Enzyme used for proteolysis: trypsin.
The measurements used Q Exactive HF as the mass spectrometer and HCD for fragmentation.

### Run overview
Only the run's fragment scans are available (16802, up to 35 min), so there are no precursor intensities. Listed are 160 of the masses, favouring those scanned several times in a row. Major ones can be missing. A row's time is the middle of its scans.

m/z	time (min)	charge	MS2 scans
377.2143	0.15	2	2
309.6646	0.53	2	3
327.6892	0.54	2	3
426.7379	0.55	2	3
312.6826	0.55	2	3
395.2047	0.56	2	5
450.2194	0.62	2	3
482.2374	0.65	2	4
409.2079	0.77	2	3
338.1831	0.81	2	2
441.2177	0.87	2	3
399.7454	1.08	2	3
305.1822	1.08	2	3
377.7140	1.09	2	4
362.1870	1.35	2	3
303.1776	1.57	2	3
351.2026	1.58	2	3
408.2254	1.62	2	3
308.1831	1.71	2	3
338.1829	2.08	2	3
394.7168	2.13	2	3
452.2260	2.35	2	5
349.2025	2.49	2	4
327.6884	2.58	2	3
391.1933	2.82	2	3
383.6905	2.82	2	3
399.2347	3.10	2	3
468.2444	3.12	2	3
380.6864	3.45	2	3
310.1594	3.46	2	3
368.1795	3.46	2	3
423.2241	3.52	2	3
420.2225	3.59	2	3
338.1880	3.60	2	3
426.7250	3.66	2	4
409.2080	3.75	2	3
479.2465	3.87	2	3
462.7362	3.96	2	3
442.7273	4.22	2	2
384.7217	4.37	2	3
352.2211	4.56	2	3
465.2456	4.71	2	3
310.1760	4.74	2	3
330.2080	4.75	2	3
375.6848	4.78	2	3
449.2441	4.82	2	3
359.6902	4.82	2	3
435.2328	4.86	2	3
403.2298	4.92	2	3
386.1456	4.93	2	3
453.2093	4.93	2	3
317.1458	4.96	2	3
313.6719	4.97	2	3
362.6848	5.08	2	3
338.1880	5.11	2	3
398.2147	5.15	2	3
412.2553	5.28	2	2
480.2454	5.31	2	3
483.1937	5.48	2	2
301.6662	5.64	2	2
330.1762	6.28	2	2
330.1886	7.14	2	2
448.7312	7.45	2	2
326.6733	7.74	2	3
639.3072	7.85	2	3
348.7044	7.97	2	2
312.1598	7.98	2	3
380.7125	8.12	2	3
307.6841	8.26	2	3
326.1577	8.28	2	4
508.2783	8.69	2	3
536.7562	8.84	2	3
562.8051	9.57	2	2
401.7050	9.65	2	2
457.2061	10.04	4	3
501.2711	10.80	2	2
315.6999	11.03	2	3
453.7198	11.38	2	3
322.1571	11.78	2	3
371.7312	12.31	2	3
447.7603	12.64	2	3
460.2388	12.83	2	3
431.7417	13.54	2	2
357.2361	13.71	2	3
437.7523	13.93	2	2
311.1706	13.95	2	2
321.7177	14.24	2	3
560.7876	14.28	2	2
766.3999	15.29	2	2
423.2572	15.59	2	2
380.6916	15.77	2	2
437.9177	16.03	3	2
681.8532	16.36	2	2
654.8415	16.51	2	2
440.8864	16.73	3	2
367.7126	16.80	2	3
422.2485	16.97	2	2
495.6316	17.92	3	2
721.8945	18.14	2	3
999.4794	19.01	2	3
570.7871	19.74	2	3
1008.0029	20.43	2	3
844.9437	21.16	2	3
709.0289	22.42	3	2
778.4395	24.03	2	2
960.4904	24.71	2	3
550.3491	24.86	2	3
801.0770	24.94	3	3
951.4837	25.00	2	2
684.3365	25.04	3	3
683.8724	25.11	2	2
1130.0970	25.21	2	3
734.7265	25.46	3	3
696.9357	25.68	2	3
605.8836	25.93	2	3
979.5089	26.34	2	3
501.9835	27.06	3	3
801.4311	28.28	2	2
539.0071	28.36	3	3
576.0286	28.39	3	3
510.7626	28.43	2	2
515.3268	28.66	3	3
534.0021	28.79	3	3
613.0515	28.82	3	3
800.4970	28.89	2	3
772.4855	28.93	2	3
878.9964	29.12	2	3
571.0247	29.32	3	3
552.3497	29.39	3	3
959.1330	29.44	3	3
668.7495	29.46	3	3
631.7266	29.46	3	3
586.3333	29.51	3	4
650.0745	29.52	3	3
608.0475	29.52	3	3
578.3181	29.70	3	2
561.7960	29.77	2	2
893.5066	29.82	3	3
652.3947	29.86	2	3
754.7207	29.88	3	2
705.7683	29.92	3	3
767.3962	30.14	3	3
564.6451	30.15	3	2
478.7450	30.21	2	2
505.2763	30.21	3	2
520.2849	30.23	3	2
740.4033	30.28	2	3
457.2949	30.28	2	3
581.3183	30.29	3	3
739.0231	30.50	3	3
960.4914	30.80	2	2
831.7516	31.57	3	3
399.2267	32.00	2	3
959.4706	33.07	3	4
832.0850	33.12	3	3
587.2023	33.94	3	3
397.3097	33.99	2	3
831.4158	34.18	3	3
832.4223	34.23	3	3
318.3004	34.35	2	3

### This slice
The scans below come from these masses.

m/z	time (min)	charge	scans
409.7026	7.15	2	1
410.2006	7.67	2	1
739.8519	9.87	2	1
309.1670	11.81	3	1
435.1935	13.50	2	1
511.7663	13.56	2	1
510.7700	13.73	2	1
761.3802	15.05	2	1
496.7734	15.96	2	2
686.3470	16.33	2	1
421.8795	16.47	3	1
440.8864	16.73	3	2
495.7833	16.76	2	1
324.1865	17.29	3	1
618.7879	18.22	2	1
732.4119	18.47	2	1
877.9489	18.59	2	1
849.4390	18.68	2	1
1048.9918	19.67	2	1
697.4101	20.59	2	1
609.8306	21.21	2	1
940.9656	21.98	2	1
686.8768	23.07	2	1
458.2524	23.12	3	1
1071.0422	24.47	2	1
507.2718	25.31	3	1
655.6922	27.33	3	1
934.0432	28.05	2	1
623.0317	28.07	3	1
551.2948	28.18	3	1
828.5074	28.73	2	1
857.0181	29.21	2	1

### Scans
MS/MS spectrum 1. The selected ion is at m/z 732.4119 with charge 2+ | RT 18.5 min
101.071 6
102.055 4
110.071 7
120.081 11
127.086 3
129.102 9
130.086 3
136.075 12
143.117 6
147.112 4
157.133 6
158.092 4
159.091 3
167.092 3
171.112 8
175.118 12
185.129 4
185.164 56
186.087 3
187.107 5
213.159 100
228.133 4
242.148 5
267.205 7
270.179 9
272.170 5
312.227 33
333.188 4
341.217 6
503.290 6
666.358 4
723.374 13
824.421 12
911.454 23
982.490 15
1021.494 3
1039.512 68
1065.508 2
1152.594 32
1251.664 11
Marked peaks:
175.118	y1 +R
333.188	y3 +AS
503.290	y5 +GL
666.358	y6 +Y
723.374	y7 +G
824.421	y8 +T
911.454	y9 +S
982.490	y10 +A
1039.512	y11 +G
1152.594	y12 +I
1251.664	y13 +V
213.159	b2 +VL
312.227	b3 +V
158.092	y1-NH3
1021.494	y11-H2O
185.164	a2
143.117	int. IG-CO
157.133	int. LA-CO
171.112	int. IG
185.129	int. LA
242.148	int. IGA
270.179	int. VIG
341.217	int. VIGA
136.075	Imm-Y
Plausible peptides:
- VLVIGASTGYGLASR (0.99)

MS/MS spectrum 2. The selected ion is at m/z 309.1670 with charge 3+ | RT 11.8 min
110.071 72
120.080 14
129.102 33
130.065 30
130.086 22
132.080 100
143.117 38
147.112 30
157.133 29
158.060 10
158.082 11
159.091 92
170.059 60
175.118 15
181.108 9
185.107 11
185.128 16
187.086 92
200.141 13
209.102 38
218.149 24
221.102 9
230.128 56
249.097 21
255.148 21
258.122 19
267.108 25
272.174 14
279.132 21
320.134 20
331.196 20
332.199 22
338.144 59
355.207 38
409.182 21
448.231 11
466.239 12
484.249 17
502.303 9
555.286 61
Marked peaks:
147.112	y1 +K
218.149	y2 +A
355.207	y3 +H
484.249	y4 +E
555.286	y5 +A
258.122	b2 +AW
129.102	y1-H2O
130.086	y1-NH3
466.239	y4-H2O
230.128	a2
320.134	int. AEH-H2O
338.144	int. AEH
409.182	int. AEHA
110.071	Imm-H
159.091	Imm-W
Plausible peptides:
- AWLAEHAK (0.99)

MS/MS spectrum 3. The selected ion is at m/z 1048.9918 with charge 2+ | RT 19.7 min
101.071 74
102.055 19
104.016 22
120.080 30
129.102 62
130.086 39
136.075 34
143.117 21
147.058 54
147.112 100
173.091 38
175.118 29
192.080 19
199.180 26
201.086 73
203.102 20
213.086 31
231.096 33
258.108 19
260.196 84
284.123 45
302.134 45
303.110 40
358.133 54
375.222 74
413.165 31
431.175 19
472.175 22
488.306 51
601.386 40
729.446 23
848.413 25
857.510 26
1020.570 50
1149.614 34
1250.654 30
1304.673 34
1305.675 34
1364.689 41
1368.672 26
Marked peaks:
175.118	y1 +R
284.123	b3-NH3
413.165	b4-NH3
101.071	Imm-Q
102.055	Imm-E
120.080	Imm-F
Plausible peptides:
- KDGEASSRC[Carbamidomethyl]SGEFLPQTAR isolated at M+1 (0.25)
- NDQLQEPM[Oxidation]FFGQSVNVAR isolated at M+1 (0.15)
- other (0.60)

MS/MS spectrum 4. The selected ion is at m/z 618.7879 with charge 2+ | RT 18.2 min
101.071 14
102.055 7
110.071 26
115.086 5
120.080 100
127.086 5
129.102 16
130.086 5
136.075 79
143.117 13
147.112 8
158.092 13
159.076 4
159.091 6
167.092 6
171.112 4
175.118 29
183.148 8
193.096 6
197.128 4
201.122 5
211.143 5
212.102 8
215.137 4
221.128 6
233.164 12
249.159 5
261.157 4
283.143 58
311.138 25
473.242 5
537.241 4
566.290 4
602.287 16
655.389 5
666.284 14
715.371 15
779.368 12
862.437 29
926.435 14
Marked peaks:
175.118	y1 +R
537.241	y4 +M[Oxidation]NT
666.284	y5 +E
779.368	y6 +I
926.435	y7 +F
311.138	b2 +FY
158.092	y1-NH3
473.242	y4-CH4SO
602.287	y5-CH4SO
715.371	y6-CH4SO
862.437	y7-CH4SO
283.143	a2
233.164	int. FI-CO
261.157	int. FI
102.055	Imm-E
120.080	Imm-F
136.075	Imm-Y
Plausible peptides:
- FYFIEM[Oxidation]NTR (0.98)

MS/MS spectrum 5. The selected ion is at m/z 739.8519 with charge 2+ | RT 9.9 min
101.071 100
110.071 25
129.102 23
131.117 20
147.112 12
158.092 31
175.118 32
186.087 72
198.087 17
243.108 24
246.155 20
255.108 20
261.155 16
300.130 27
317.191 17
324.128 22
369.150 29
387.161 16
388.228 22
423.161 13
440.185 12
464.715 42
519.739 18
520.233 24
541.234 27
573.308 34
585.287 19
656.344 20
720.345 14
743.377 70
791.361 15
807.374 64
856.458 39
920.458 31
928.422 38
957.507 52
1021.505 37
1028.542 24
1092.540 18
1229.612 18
Marked peaks:
175.118	y1 +R
246.155	y2 +A
317.191	y3 +A
388.228	y4 +A
573.308	y6 +GQ
720.345	y7 +M[Oxidation]
807.374	y8 +S
920.458	y9 +L
1021.505	y10 +T
1092.540	y11 +A
186.087	b2 +[Carbamidomethyl]-AG
243.108	b3 +G
300.130	b4 +G
387.161	b5 +S
656.344	y7-CH4SO
743.377	y8-CH4SO
856.458	y9-CH4SO
957.507	y10-CH4SO
1028.542	y11-CH4SO
1229.612	y14-CH4SO
369.150	b5-H2O
440.185	b6-H2O
541.234	b7-H2O
101.071	a1
158.092	a2
Plausible peptides:
- [Carbamidomethyl]-AGGGSATLSM[Oxidation]GQAAAR (0.70)
- other (0.30)

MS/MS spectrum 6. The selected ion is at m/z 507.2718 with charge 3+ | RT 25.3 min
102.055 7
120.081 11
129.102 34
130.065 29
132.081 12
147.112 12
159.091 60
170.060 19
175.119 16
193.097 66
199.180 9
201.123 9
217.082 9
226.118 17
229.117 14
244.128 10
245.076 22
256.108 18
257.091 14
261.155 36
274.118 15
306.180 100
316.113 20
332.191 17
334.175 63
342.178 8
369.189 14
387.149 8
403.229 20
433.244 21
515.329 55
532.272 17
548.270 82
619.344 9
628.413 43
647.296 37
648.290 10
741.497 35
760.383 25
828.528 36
Marked peaks:
147.112	y1 +K
261.155	y2 +N
332.191	y3 +A
403.229	y4 +A
532.272	y5 +E
647.296	y6 +D
760.383	y7 +L
334.175	b2 +[Carbamidomethyl]-YL
433.244	b3 +V
548.270	b4 +D
129.102	y1-H2O
244.128	y2-NH3
193.097	a1
306.180	a2
201.123	int. LD-CO
217.082	int. DE-CO
229.117	int. LD
245.076	int. DE
316.113	int. DEA
387.149	int. DEAA
102.055	Imm-E
Plausible peptides:
- [Carbamidomethyl]-YLVDVILDEAANK (0.75)
- other (0.25)

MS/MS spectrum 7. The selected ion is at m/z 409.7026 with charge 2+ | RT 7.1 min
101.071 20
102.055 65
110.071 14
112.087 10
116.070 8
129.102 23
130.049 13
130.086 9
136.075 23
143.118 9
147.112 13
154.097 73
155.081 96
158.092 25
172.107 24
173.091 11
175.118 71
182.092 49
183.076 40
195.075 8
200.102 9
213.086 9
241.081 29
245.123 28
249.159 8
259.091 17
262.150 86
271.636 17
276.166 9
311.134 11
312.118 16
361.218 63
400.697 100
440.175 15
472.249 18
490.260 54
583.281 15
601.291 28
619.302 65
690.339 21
Marked peaks:
175.118	y1 +R
262.150	y2 +S
361.218	y3 +V
490.260	y4 +E
619.302	y5 +E
690.339	y6 +A
200.102	b2 +QA
158.092	y1-NH3
245.123	y2-NH3
472.249	y4-H2O
601.291	y5-H2O
182.092	b2-H2O
183.076	b2-NH3
311.134	b3-H2O
312.118	b3-NH3
440.175	b4-H2O
101.071	a1
172.107	a2
400.697	precursor-H2O²⁺
241.081	int. EE-H2O
259.091	int. EE
102.055	Imm-E
112.087	Imm-R-NH3
Plausible peptides:
- QAEEVSR (0.99)

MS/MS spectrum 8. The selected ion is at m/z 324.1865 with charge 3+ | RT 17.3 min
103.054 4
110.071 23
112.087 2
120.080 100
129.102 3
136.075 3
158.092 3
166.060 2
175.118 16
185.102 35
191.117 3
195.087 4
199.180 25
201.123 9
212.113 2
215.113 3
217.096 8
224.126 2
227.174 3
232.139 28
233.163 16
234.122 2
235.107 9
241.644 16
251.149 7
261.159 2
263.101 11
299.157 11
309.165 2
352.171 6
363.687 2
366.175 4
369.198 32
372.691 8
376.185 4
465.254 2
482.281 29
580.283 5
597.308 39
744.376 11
Marked peaks:
175.118	y1 +R
232.139	y2 +G
369.198	y3 +H
185.102	y3²⁺
482.281	y4 +L
241.644	y4²⁺
597.308	y5 +D
299.157	y5²⁺
744.376	y6 +F
372.691	y6²⁺
227.174	b2 +LL
158.092	y1-NH3
215.113	y2-NH3
352.171	y3-NH3
465.254	y4-NH3
580.283	y5-NH3
363.687	y6-H2O²⁺
199.180	a2
195.087	int. HG
233.163	int. LF-CO
235.107	int. FD-CO
251.149	int. LH
261.159	int. LF
263.101	int. FD
366.175	int. DLH
376.185	int. LFD
110.071	Imm-H
112.087	Imm-R-NH3
120.080	Imm-F
Plausible peptides:
- LLFDLHGR (0.99)

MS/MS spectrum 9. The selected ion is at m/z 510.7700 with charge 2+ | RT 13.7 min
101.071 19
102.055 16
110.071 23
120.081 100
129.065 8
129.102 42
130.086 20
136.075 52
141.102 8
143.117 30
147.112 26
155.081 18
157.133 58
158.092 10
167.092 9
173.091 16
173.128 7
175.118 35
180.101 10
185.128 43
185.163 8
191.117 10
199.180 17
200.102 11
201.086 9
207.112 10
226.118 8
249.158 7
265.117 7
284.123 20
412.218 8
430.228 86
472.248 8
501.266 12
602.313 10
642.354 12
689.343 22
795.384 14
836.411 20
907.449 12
Marked peaks:
147.112	y1 +K
430.228	y4 +PGE
501.266	y5 +A
602.313	y6 +T
689.343	y7 +S
836.411	y8 +F
907.449	y9 +A
185.128	b2 +IA
129.102	y1-H2O
130.086	y1-NH3
412.218	y4-H2O
157.133	a2
155.081	int. PG
173.091	int. TA
226.118	int. APG
284.123	int. PGE
102.055	Imm-E
120.081	Imm-F
Plausible peptides:
- IAFSTAPGEK (0.99)

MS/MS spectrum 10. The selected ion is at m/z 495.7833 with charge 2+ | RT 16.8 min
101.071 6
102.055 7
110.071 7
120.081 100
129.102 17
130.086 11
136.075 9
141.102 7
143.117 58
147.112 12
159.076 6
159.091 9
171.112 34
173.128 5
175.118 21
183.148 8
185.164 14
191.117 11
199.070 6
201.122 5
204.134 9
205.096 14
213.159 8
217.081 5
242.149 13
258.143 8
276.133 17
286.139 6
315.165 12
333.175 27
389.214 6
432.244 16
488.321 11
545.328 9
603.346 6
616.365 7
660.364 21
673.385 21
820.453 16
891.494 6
Marked peaks:
147.112	y1 +K
333.175	y2 +E[Carbamidomethyl]
432.244	y3 +V
545.328	y4 +L
616.365	y5 +A
673.385	y6 +G
820.453	y7 +F
891.494	y8 +A
171.112	b2 +VA
129.102	y1-H2O
130.086	y1-NH3
315.165	y2-H2O
143.117	a2
185.164	int. LV-CO
205.096	int. FG
213.159	int. LV
242.149	int. GAL
258.143	int. VE[Carbamidomethyl]-CO
276.133	int. AFG
286.139	int. VE[Carbamidomethyl]
389.214	int. FGAL
120.081	Imm-F
Plausible peptides:
- VAFGALVE[Carbamidomethyl]K (0.75)
- other (0.25)

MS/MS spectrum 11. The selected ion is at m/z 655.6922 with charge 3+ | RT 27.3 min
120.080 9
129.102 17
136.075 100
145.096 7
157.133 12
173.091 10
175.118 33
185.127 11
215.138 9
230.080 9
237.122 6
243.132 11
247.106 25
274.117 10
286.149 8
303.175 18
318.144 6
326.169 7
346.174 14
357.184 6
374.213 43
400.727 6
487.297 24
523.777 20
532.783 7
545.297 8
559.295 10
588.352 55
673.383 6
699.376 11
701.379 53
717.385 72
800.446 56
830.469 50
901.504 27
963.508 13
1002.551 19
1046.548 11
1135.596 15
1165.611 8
Marked peaks:
175.118	y1 +R
303.175	y2 +Q
374.213	y3 +A
487.297	y4 +L
717.385	y6 +ET
830.469	y7 +L
901.504	y8 +A
1002.551	y9 +T
1165.611	y10 +Y
701.379	b7
800.446	b8 +V
400.727	b8²⁺
963.508	b9 +Y
532.783	b10²⁺ +T
1135.596	b11 +A
286.149	y2-NH3
357.184	y3-NH3
699.376	y6-H2O
1046.548	b10-H2O
523.777	b10-H2O²⁺
559.295	b11-H2O²⁺
673.383	a7
145.096	int. TA-CO
157.133	int. AI-CO
173.091	int. TA
185.127	int. AI
215.138	int. TL
243.132	int. LE
136.075	Imm-Y
Plausible peptides:
- KSTAEAIVYTALETLAQR (0.99)

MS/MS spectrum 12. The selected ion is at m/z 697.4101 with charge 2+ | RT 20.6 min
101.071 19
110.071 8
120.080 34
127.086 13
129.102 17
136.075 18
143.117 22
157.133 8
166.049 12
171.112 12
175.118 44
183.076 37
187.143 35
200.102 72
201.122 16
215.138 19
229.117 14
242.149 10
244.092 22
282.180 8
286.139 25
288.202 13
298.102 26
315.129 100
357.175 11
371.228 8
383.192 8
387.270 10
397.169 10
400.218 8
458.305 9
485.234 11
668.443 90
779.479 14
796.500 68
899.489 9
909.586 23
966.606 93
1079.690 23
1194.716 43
Marked peaks: -
Plausible peptides: not identified

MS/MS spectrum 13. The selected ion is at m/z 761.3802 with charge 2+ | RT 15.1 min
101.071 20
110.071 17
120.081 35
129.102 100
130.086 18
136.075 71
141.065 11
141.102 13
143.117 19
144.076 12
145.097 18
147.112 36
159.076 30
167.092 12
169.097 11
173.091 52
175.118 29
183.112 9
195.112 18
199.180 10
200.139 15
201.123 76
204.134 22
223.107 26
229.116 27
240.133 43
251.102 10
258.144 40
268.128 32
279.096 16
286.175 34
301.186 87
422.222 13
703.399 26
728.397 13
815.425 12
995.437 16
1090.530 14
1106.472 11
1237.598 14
Marked peaks: -
Plausible peptides: none found

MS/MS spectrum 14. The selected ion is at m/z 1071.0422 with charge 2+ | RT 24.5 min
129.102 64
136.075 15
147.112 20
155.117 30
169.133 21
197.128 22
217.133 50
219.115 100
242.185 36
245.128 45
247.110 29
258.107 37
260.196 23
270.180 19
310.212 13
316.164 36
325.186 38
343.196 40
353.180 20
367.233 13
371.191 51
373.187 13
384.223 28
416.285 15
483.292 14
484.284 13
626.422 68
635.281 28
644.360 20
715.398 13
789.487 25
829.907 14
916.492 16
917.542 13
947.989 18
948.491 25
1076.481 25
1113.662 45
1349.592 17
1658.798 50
Marked peaks:
147.112	y1 +K
260.196	y2 +L
416.285	y4 +GV
626.422	y6 +PL
789.487	y7 +Y
917.542	y8 +Q
1113.662	y10 +PV
947.989	y17²⁺
247.110	b2 +M[Oxidation]V
129.102	y1-H2O
242.185	y2-H2O
219.115	a2
316.164	a3
270.180	int. LGV
325.186	int. PVQ
367.233	int. PLGV
373.187	int. PFAG
136.075	Imm-Y
948.491	y17²⁺+i
Plausible peptides:
- M[Oxidation]VPFAGYDMPVQYPLGVLK (0.85)
- other (0.15)

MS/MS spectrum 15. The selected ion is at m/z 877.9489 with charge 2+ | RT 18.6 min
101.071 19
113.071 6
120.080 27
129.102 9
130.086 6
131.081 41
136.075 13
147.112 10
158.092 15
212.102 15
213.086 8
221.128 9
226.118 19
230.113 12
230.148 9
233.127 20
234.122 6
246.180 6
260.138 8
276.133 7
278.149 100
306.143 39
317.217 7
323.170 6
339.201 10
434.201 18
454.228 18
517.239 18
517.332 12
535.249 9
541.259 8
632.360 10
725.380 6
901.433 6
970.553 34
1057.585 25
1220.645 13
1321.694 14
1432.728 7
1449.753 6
Marked peaks:
147.112	y1 +K
246.180	y2 +V
317.217	y3 +A
517.332	y5 +SL
632.360	y6 +D
970.553	y9 +PQI
1057.585	y10 +S
1220.645	y11 +Y
1321.694	y12 +T
1449.753	y13 +Q
725.380	y13²⁺
306.143	b2 +[Carbamidomethyl]-TF
434.201	b3 +Q
535.249	b4 +T
129.102	y1-H2O
130.086	y1-NH3
1432.728	y13-NH3
517.239	b4-H2O
131.081	a1
278.149	a2
212.102	int. QT-H2O
226.118	int. PQ
230.113	int. QT
276.133	int. FQ
339.201	int. PQI
454.228	int. PQID
541.259	int. PQIDS
101.071	Imm-Q
120.080	Imm-F
136.075	Imm-Y
Plausible peptides:
- [Carbamidomethyl]-TFQTYSPQIDSLAVK (0.50)
- other (0.50)

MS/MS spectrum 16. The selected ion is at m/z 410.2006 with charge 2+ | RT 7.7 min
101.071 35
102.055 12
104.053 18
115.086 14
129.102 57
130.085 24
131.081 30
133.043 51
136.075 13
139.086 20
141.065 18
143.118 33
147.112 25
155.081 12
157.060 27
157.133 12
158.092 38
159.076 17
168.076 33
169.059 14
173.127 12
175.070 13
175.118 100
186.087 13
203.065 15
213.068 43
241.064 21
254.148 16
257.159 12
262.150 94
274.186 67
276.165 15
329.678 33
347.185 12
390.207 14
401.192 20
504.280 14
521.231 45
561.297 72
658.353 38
Marked peaks:
175.118	y1 +R
262.150	y2 +S
521.231	y5 +GSD
186.087	b2 +QG
168.076	b2-H2O
169.059	b2-NH3
101.071	a1
158.092	a2
401.192	precursor-H2O²⁺
Plausible peptides:
- QGIGSDSR (0.60)
- other (0.40)

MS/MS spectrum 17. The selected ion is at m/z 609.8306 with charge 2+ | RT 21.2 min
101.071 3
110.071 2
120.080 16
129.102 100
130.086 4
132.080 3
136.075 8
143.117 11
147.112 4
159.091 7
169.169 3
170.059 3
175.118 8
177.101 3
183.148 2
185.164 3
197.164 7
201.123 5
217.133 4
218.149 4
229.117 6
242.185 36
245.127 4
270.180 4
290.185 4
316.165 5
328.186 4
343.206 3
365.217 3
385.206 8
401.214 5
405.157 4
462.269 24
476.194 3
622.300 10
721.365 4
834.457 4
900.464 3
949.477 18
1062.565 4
Marked peaks:
147.112	y1 +K
218.149	y2 +A
365.217	y3 +F
462.269	y4 +P
622.300	y5 +C[Carbamidomethyl]
721.365	y6 +V
834.457	y7 +L
949.477	y8 +D
1062.565	y9 +I
270.180	b2 +[Carbamidomethyl]-VI
385.206	b3 +D
130.086	y1-NH3
201.123	y2-NH3
129.102	a1
242.185	a2
217.133	int. PF-CO
229.117	int. ID
245.127	int. PF
316.165	int. PFA
328.186	int. DLV
405.157	int. C[Carbamidomethyl]PF
476.194	int. C[Carbamidomethyl]PFA
120.080	Imm-F
Plausible peptides:
- [Carbamidomethyl]-VIDLVC[Carbamidomethyl]PFAK (0.85)
- other (0.15)

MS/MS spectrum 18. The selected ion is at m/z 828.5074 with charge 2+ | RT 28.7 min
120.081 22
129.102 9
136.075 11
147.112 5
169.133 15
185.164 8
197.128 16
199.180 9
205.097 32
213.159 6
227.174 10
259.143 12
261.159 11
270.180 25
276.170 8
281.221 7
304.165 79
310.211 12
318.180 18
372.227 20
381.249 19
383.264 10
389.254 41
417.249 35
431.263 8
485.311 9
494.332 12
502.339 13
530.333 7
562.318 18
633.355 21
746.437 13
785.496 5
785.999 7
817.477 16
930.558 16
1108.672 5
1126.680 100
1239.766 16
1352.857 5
Marked peaks:
147.112	y1 +K
562.318	y6
633.355	y7 +A
746.437	y8 +I
817.477	y9 +A
930.558	y10 +L
1126.680	y12 +PV
1239.766	y13 +L
1352.857	y14 +I
205.097	b2 +FG
304.165	b3 +V
417.249	b4 +I
530.333	b5 +L
129.102	y1-H2O
1108.672	y12-H2O
276.170	a3
389.254	a4
502.339	a5
169.133	int. PV-CO
185.164	int. VI-CO
197.128	int. PV
199.180	int. IL-CO
213.159	int. VI
227.174	int. IL
270.180	int. GVI
310.211	int. LPV
381.249	int. PVLA
383.264	int. GVIL
494.332	int. PVLAI
120.081	Imm-F
Plausible peptides:
- FGVILPVLAIAGSLSAK (0.99)

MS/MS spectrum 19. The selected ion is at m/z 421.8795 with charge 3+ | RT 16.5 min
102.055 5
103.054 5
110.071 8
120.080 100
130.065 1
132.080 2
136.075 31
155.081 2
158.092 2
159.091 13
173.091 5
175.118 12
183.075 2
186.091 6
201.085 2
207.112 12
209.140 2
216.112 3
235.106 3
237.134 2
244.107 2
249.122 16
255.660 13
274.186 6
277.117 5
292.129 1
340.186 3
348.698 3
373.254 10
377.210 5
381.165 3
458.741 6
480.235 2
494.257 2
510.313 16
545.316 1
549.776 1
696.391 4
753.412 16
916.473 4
Marked peaks:
175.118	y1 +R
274.186	y2 +V
373.254	y3 +V
510.313	y4 +H
255.660	y4²⁺
696.391	y5 +W
348.698	y5²⁺
753.412	y6 +G
377.210	y6²⁺
916.473	y7 +Y
458.741	y7²⁺
494.257	y8²⁺ +A
277.117	b2 +FE
158.092	y1-NH3
340.186	y5-NH3²⁺
549.776	y9-H2O²⁺
249.122	a2
173.091	int. EA-CO
183.075	int. EA-H2O
201.085	int. EA
207.112	int. AY-CO
209.140	int. HV-CO
216.112	int. GW-CO
235.106	int. AY
237.134	int. HV
244.107	int. GW
292.129	int. AYG
381.165	int. GWH
480.235	int. GWHV
102.055	Imm-E
110.071	Imm-H
120.080	Imm-F
136.075	Imm-Y
159.091	Imm-W
Plausible peptides:
- FEAYGWHVVR (0.99)

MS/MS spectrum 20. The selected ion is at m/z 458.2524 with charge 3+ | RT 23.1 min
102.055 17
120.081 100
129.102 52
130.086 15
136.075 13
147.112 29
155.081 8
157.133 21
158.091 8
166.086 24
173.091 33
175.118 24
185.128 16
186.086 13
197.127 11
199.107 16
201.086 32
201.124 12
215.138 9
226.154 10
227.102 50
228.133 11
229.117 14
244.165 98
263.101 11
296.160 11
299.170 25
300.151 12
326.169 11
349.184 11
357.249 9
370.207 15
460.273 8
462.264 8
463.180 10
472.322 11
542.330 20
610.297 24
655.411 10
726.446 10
Marked peaks:
147.112	y1 +K
244.165	y2 +P
357.249	y3 +L
542.330	y5 +NA
655.411	y6 +L
726.446	y7 +A
201.086	b2 +AE
463.180	b4 +FD
129.102	y1-H2O
130.086	y1-NH3
226.154	y2-H2O
173.091	a2
157.133	int. LA-CO
158.091	int. NA-CO
185.128	int. LA
186.086	int. NA
201.124	int. DL-CO
228.133	int. LN
229.117	int. DL
263.101	int. FD
299.170	int. ALN
370.207	int. AALN
102.055	Imm-E
120.081	Imm-F
Plausible peptides:
- AEFDLAALNALPK (0.99)

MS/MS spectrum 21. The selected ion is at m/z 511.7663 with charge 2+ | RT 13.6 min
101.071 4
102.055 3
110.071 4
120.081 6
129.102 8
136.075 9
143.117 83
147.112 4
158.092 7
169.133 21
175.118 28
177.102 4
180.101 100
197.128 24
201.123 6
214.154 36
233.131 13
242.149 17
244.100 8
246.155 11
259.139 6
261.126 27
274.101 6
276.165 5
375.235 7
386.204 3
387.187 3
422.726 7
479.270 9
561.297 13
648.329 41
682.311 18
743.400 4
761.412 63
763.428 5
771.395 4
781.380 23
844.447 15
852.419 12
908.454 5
Marked peaks:
175.118	y1 +R
246.155	y2 +A
682.311	y6
781.380	y7 +V
852.419	y8 +A
242.149	b2 +[Carbamidomethyl]-LA
648.329	b6
158.092	y1-NH3
143.117	a1
214.154	a2
102.055	Imm-E
136.075	Imm-Y
Plausible peptides:
- [Carbamidomethyl]-LAVGSYEAR (0.85)
- other (0.15)

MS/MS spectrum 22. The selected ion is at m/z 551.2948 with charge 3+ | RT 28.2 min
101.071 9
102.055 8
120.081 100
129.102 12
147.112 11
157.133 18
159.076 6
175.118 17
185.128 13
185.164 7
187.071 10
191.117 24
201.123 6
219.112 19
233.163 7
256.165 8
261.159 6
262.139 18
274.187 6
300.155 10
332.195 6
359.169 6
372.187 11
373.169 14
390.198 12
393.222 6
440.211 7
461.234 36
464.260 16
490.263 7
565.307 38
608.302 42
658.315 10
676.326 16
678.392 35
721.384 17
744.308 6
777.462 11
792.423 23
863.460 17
Marked peaks:
147.112	y1 +K
262.139	y2 +D
390.198	y3 +Q
461.234	y4 +A
608.302	y5 +F
721.384	y6 +L
792.423	y7 +A
863.460	y8 +A
219.112	b2 +FA
490.263	b5 +SAL
676.326	b7 +GE
129.102	y1-H2O
372.187	y3-H2O
373.169	y3-NH3
359.169	b4-H2O
658.315	b7-H2O
191.117	a2
157.133	int. AL-CO
159.076	int. AS
185.128	int. AL
187.071	int. GE
233.163	int. LF-CO
256.165	int. IAA
261.159	int. LF
300.155	int. LGE
332.195	int. ALF
101.071	Imm-Q
102.055	Imm-E
120.081	Imm-F
Plausible peptides:
- FASALGEIAALFAQDK (0.99)

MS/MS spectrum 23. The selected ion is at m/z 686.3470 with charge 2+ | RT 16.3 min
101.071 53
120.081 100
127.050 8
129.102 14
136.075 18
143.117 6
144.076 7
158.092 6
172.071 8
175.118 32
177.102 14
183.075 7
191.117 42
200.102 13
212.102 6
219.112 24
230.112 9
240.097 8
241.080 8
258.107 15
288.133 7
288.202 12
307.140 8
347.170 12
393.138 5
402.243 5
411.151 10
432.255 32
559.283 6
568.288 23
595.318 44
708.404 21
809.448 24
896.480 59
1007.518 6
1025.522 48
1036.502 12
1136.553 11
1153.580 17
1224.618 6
Marked peaks:
175.118	y1 +R
288.202	y2 +I
432.255	y4 +GS
595.318	y5 +Y
708.404	y6 +L
809.448	y7 +T
896.480	y8 +S
1025.522	y9 +E
1153.580	y10 +Q
1224.618	y11 +A
219.112	b2 +FA
347.170	b3 +Q
158.092	y1-NH3
1007.518	y9-H2O
1136.553	y10-NH3
568.288	y10-H2O²⁺
191.117	a2
200.102	int. AQ
230.112	int. QE-CO
240.097	int. QE-H2O
258.107	int. QE
101.071	Imm-Q
120.081	Imm-F
136.075	Imm-Y
Plausible peptides:
- FAQESTLYGSIR (0.99)

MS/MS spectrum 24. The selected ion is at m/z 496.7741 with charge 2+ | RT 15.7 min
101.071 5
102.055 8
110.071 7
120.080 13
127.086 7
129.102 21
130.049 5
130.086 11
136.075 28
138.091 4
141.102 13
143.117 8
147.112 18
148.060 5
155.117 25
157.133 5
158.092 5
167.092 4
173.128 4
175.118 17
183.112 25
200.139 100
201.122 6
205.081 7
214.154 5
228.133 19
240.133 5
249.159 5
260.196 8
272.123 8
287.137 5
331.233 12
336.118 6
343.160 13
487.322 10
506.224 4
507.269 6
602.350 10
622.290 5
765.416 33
Marked peaks:
147.112	y1 +K
260.196	y2 +L
331.233	y3 +A
487.322	y5 +GV
602.350	y6 +D
765.416	y7 +Y
228.133	b2 +NL
506.224	b4 +YD
129.102	y1-H2O
130.086	y1-NH3
200.139	a2
272.123	int. DGV
336.118	int. YDG
343.160	int. DGVA
136.075	Imm-Y
Plausible peptides:
- NLYDGVALK (0.50)
- NLYDGVAIK (0.50)

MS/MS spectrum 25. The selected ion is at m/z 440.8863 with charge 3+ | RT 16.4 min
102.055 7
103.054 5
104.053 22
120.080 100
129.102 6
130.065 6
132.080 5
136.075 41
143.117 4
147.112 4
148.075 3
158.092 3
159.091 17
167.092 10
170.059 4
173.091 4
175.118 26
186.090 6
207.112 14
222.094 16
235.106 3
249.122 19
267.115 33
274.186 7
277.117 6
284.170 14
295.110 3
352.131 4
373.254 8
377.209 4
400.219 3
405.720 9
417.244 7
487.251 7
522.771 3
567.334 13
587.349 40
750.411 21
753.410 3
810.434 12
Compared with scan 19, this peptide measures about 57.02 Da heavier. Recurring here: scan 19's b2, y1, y2 and y3. Shifted by that mass, divided by the ion's charge: scan 19's y4 to 567.334, y4²⁺ to 284.170, y5 to 753.410, y5²⁺ to 377.209, y6 to 810.434.
Marked peaks:
175.118	y1 +R
274.186	y2 +V
373.254	y3 +V
567.334	y4 +H[Carbamidomethyl]
284.170	y4²⁺
753.410	y5 +W
377.209	y5²⁺
810.434	y6 +G
405.720	y6²⁺
487.251	y7²⁺ +Y
522.771	y8²⁺ +A
277.117	b2 +FE
158.092	y1-NH3
249.122	a2
207.112	int. AY-CO
235.106	int. AY
102.055	Imm-E
120.080	Imm-F
136.075	Imm-Y
159.091	Imm-W
Plausible peptides:
- FEAYGWH[Carbamidomethyl]VVR (0.90)

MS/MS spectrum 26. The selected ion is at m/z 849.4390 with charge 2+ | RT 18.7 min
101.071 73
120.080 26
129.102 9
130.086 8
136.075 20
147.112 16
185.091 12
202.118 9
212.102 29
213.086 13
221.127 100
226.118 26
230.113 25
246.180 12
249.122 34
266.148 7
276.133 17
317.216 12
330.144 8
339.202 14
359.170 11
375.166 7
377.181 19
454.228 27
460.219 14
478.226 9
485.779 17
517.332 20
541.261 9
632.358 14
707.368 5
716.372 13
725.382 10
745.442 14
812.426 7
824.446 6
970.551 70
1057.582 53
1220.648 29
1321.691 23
Marked peaks:
147.112	y1 +K
246.180	y2 +V
317.216	y3 +A
517.332	y5 +SL
632.358	y6 +D
745.442	y7 +I
970.551	y9 +PQ
485.779	y9²⁺
1057.582	y10 +S
1220.648	y11 +Y
1321.691	y12 +T
725.382	y13²⁺ +Q
249.122	b2 +TF
377.181	b3 +Q
478.226	b4 +T
129.102	y1-H2O
130.086	y1-NH3
716.372	y13-H2O²⁺
359.170	b3-H2O
460.219	b4-H2O
221.127	a2
185.091	int. SP
202.118	int. QT-CO
212.102	int. QT-H2O
226.118	int. PQ
230.113	int. QT
276.133	int. FQ
339.202	int. PQI
454.228	int. PQID
541.261	int. PQIDS
101.071	Imm-Q
120.080	Imm-F
136.075	Imm-Y
Plausible peptides:
- TFQTYSPQIDSLAVK (0.99)

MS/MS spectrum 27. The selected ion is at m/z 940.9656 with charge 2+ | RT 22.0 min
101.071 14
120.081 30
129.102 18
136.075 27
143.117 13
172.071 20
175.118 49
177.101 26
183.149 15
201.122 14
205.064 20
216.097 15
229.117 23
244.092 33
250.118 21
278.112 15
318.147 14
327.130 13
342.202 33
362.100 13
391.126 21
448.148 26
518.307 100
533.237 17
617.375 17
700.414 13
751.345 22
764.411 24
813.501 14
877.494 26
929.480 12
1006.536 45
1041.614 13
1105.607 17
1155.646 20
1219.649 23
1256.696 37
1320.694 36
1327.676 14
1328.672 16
Marked peaks:
175.118	y1 +R
518.307	y4 +PFV
617.375	y5 +V
764.411	y6 +M[Oxidation]
877.494	y7 +I
1006.536	y8 +E
1105.607	y9 +V
1219.649	y10 +N
1320.694	y11 +T
244.092	b2 +NE
391.126	b3 +M[Oxidation]
448.148	b4 +G
700.414	y6-CH4SO
813.501	y7-CH4SO
1155.646	y10-CH4SO
1256.696	y11-CH4SO
327.130	b3-CH4SO
216.097	a2
201.122	int. VE-CO
205.064	int. M[Oxidation]G
229.117	int. VE
318.147	int. M[Oxidation]GL
342.202	int. VEI
120.081	Imm-F
Plausible peptides:
- NEM[Oxidation]GLTNVEIM[Oxidation]VPFVR (0.99)

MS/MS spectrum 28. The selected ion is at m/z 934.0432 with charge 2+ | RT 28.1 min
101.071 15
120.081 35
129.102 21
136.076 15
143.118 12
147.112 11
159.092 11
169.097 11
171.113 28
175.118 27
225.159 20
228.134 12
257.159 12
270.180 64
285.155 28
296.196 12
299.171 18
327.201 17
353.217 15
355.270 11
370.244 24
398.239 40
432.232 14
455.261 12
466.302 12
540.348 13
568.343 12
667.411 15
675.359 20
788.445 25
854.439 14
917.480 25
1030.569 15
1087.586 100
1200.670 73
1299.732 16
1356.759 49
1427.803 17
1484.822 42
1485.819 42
Marked peaks:
175.118	y1 +R
432.232	y3 +WA
675.359	y6 +GSV
788.445	y7 +L
917.480	y8 +E
1030.569	y9 +L
1087.586	y10 +G
1200.670	y11 +I
1299.732	y12 +V
1356.759	y13 +G
1427.803	y14 +A
1484.822	y15 +G
171.113	b2 +LG
270.180	b3 +V
568.343	b7
667.411	b8 +V
143.118	a2
540.348	a7
228.134	int. AGV
285.155	int. GAGV
299.171	int. IGAG
327.201	int. GVIG
159.092	Imm-W
1485.819	y15+i
Plausible peptides:
- LGVIGAGVIGLELGSVWAR (0.99)

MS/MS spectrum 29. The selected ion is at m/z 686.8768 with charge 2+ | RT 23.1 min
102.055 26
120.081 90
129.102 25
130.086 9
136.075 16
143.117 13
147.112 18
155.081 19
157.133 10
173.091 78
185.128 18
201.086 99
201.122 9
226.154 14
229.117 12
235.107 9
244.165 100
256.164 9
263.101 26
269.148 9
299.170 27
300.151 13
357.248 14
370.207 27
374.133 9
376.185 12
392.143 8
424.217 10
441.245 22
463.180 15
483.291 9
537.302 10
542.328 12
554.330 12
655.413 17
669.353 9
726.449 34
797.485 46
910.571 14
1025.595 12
The same neutral mass as scan 20, at another charge and at about the same time. Recurring here: scan 20's b2, b4, y1, y2, y3, y5, y6 and y7.
Marked peaks:
147.112	y1 +K
244.165	y2 +P
357.248	y3 +L
542.328	y5 +NA
655.413	y6 +L
726.449	y7 +A
797.485	y8 +A
910.571	y9 +L
1025.595	y10 +D
201.086	b2 +AE
463.180	b4 +FD
129.102	y1-H2O
130.086	y1-NH3
226.154	y2-H2O
173.091	a2
157.133	int. LA-CO
185.128	int. LA
201.122	int. DL-CO
229.117	int. DL
235.107	int. FD-CO
256.164	int. LAA
263.101	int. FD
299.170	int. ALN
370.207	int. AALN
374.133	int. EFD-H2O
376.185	int. FDL
392.143	int. EFD
102.055	Imm-E
120.081	Imm-F
Plausible peptides:
- AEFDLAALNALPK (0.99)

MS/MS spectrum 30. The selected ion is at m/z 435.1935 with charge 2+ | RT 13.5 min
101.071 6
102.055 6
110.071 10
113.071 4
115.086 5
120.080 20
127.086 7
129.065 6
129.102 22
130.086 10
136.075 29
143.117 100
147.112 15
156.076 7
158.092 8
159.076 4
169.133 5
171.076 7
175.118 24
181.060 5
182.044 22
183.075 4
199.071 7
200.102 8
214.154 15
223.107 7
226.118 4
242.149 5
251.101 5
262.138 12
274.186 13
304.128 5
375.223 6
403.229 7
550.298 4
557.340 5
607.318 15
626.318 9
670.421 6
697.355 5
Marked peaks:
175.118	y1 +R
274.186	y2 +V
403.229	y3 +E
550.298	y4 +F
607.318	y5 +G
158.092	y1-NH3
199.071	b2-CH4SO
102.055	Imm-E
120.080	Imm-F
Plausible peptides:
- DM[Oxidation]GFEVR (0.99)

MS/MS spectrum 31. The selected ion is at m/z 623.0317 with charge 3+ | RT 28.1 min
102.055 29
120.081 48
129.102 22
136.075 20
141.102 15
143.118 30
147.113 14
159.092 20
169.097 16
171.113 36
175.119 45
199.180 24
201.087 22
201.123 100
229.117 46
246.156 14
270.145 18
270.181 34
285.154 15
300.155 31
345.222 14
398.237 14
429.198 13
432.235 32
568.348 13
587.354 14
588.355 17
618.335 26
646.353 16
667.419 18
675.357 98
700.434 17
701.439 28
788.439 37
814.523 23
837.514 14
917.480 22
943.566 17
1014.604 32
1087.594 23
The same neutral mass as scan 28, at another charge and at about the same time. Recurring here: that scan's b7, b8, y1, y3, y6, y7, y8 and y10.
Marked peaks:
175.119	y1 +R
246.156	y2 +A
432.235	y3 +W
618.335	y5 +SV
675.357	y6 +G
788.439	y7 +L
917.480	y8 +E
1087.594	y10 +GL
171.113	b2 +LG
270.181	b3 +V
568.348	b7
667.419	b8 +V
837.514	b10 +IG
143.118	a2
285.154	int. GAGV
300.155	int. GLE
102.055	Imm-E
159.092	Imm-W
Plausible peptides:
- LGVIGAGVIGLELGSVWAR (0.99)

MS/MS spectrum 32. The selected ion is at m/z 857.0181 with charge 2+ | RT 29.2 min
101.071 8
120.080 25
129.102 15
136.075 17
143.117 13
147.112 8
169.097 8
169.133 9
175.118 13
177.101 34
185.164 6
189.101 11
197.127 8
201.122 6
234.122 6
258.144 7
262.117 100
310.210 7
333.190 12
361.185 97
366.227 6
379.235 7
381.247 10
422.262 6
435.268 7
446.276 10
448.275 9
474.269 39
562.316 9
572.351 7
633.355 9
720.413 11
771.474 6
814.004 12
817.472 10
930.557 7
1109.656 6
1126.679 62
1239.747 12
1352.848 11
Relative to scan 18, the neutral mass is about 57.02 Da heavier. The peaks in common include that scan's y1, y6, y7, y9, y10, y12 and y14. Shifted by that mass: scan 18's b2 to 262.117, b3 to 361.185, b4 to 474.269.
Marked peaks:
147.112	y1 +K
562.316	y6
633.355	y7 +A
817.472	y9 +AI
930.557	y10 +L
1126.679	y12 +PV
1352.848	y14 +IL
262.117	b2 +[Carbamidomethyl]-FG
361.185	b3 +V
474.269	b4 +I
129.102	y1-H2O
201.122	y2-NH3
1109.656	y12-NH3
177.101	a1
234.122	a2
333.190	a3
446.276	a4
169.133	int. PV-CO
197.127	int. PV
258.144	int. GSL
310.210	int. LPV
381.247	int. PVLA
120.080	Imm-F
Plausible peptides:
- [Carbamidomethyl]-FGVILPVLAIAGSLSAK (0.75)
- other (0.25)

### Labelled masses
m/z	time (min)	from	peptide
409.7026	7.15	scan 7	QAEEVSR
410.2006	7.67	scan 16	QGIGSDSR (uncertain)
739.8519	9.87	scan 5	[Carbamidomethyl]-AGGGSATLSM[Oxidation]GQAAAR (uncertain)
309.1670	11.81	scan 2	AWLAEHAK
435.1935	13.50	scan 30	DM[Oxidation]GFEVR
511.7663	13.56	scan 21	[Carbamidomethyl]-LAVGSYEAR
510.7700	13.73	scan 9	IAFSTAPGEK
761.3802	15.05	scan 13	no label
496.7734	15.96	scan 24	NLYDGVALK (I or L uncertain)
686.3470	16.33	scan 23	FAQESTLYGSIR
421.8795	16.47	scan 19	FEAYGWHVVR
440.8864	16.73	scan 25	FEAYGWH[Carbamidomethyl]VVR
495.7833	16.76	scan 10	VAFGALVE[Carbamidomethyl]K (uncertain)
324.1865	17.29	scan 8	LLFDLHGR
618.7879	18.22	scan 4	FYFIEM[Oxidation]NTR
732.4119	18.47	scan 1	VLVIGASTGYGLASR
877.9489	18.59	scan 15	[Carbamidomethyl]-TFQTYSPQIDSLAVK (only a guess)
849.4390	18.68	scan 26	TFQTYSPQIDSLAVK
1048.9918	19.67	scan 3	KDGEASSRC[Carbamidomethyl]SGEFLPQTAR isolated at M+1 (only a guess)
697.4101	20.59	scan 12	no label
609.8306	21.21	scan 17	[Carbamidomethyl]-VIDLVC[Carbamidomethyl]PFAK
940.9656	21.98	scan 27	NEM[Oxidation]GLTNVEIM[Oxidation]VPFVR
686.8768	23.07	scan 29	AEFDLAALNALPK
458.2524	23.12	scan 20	AEFDLAALNALPK
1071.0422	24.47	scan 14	M[Oxidation]VPFAGYDMPVQYPLGVLK
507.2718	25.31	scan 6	[Carbamidomethyl]-YLVDVILDEAANK (uncertain)
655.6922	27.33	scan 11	KSTAEAIVYTALETLAQR
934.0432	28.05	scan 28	LGVIGAGVIGLELGSVWAR
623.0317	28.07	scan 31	LGVIGAGVIGLELGSVWAR
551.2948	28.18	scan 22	FASALGEIAALFAQDK
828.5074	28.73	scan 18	FGVILPVLAIAGSLSAK
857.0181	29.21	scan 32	[Carbamidomethyl]-FGVILPVLAIAGSLSAK (uncertain)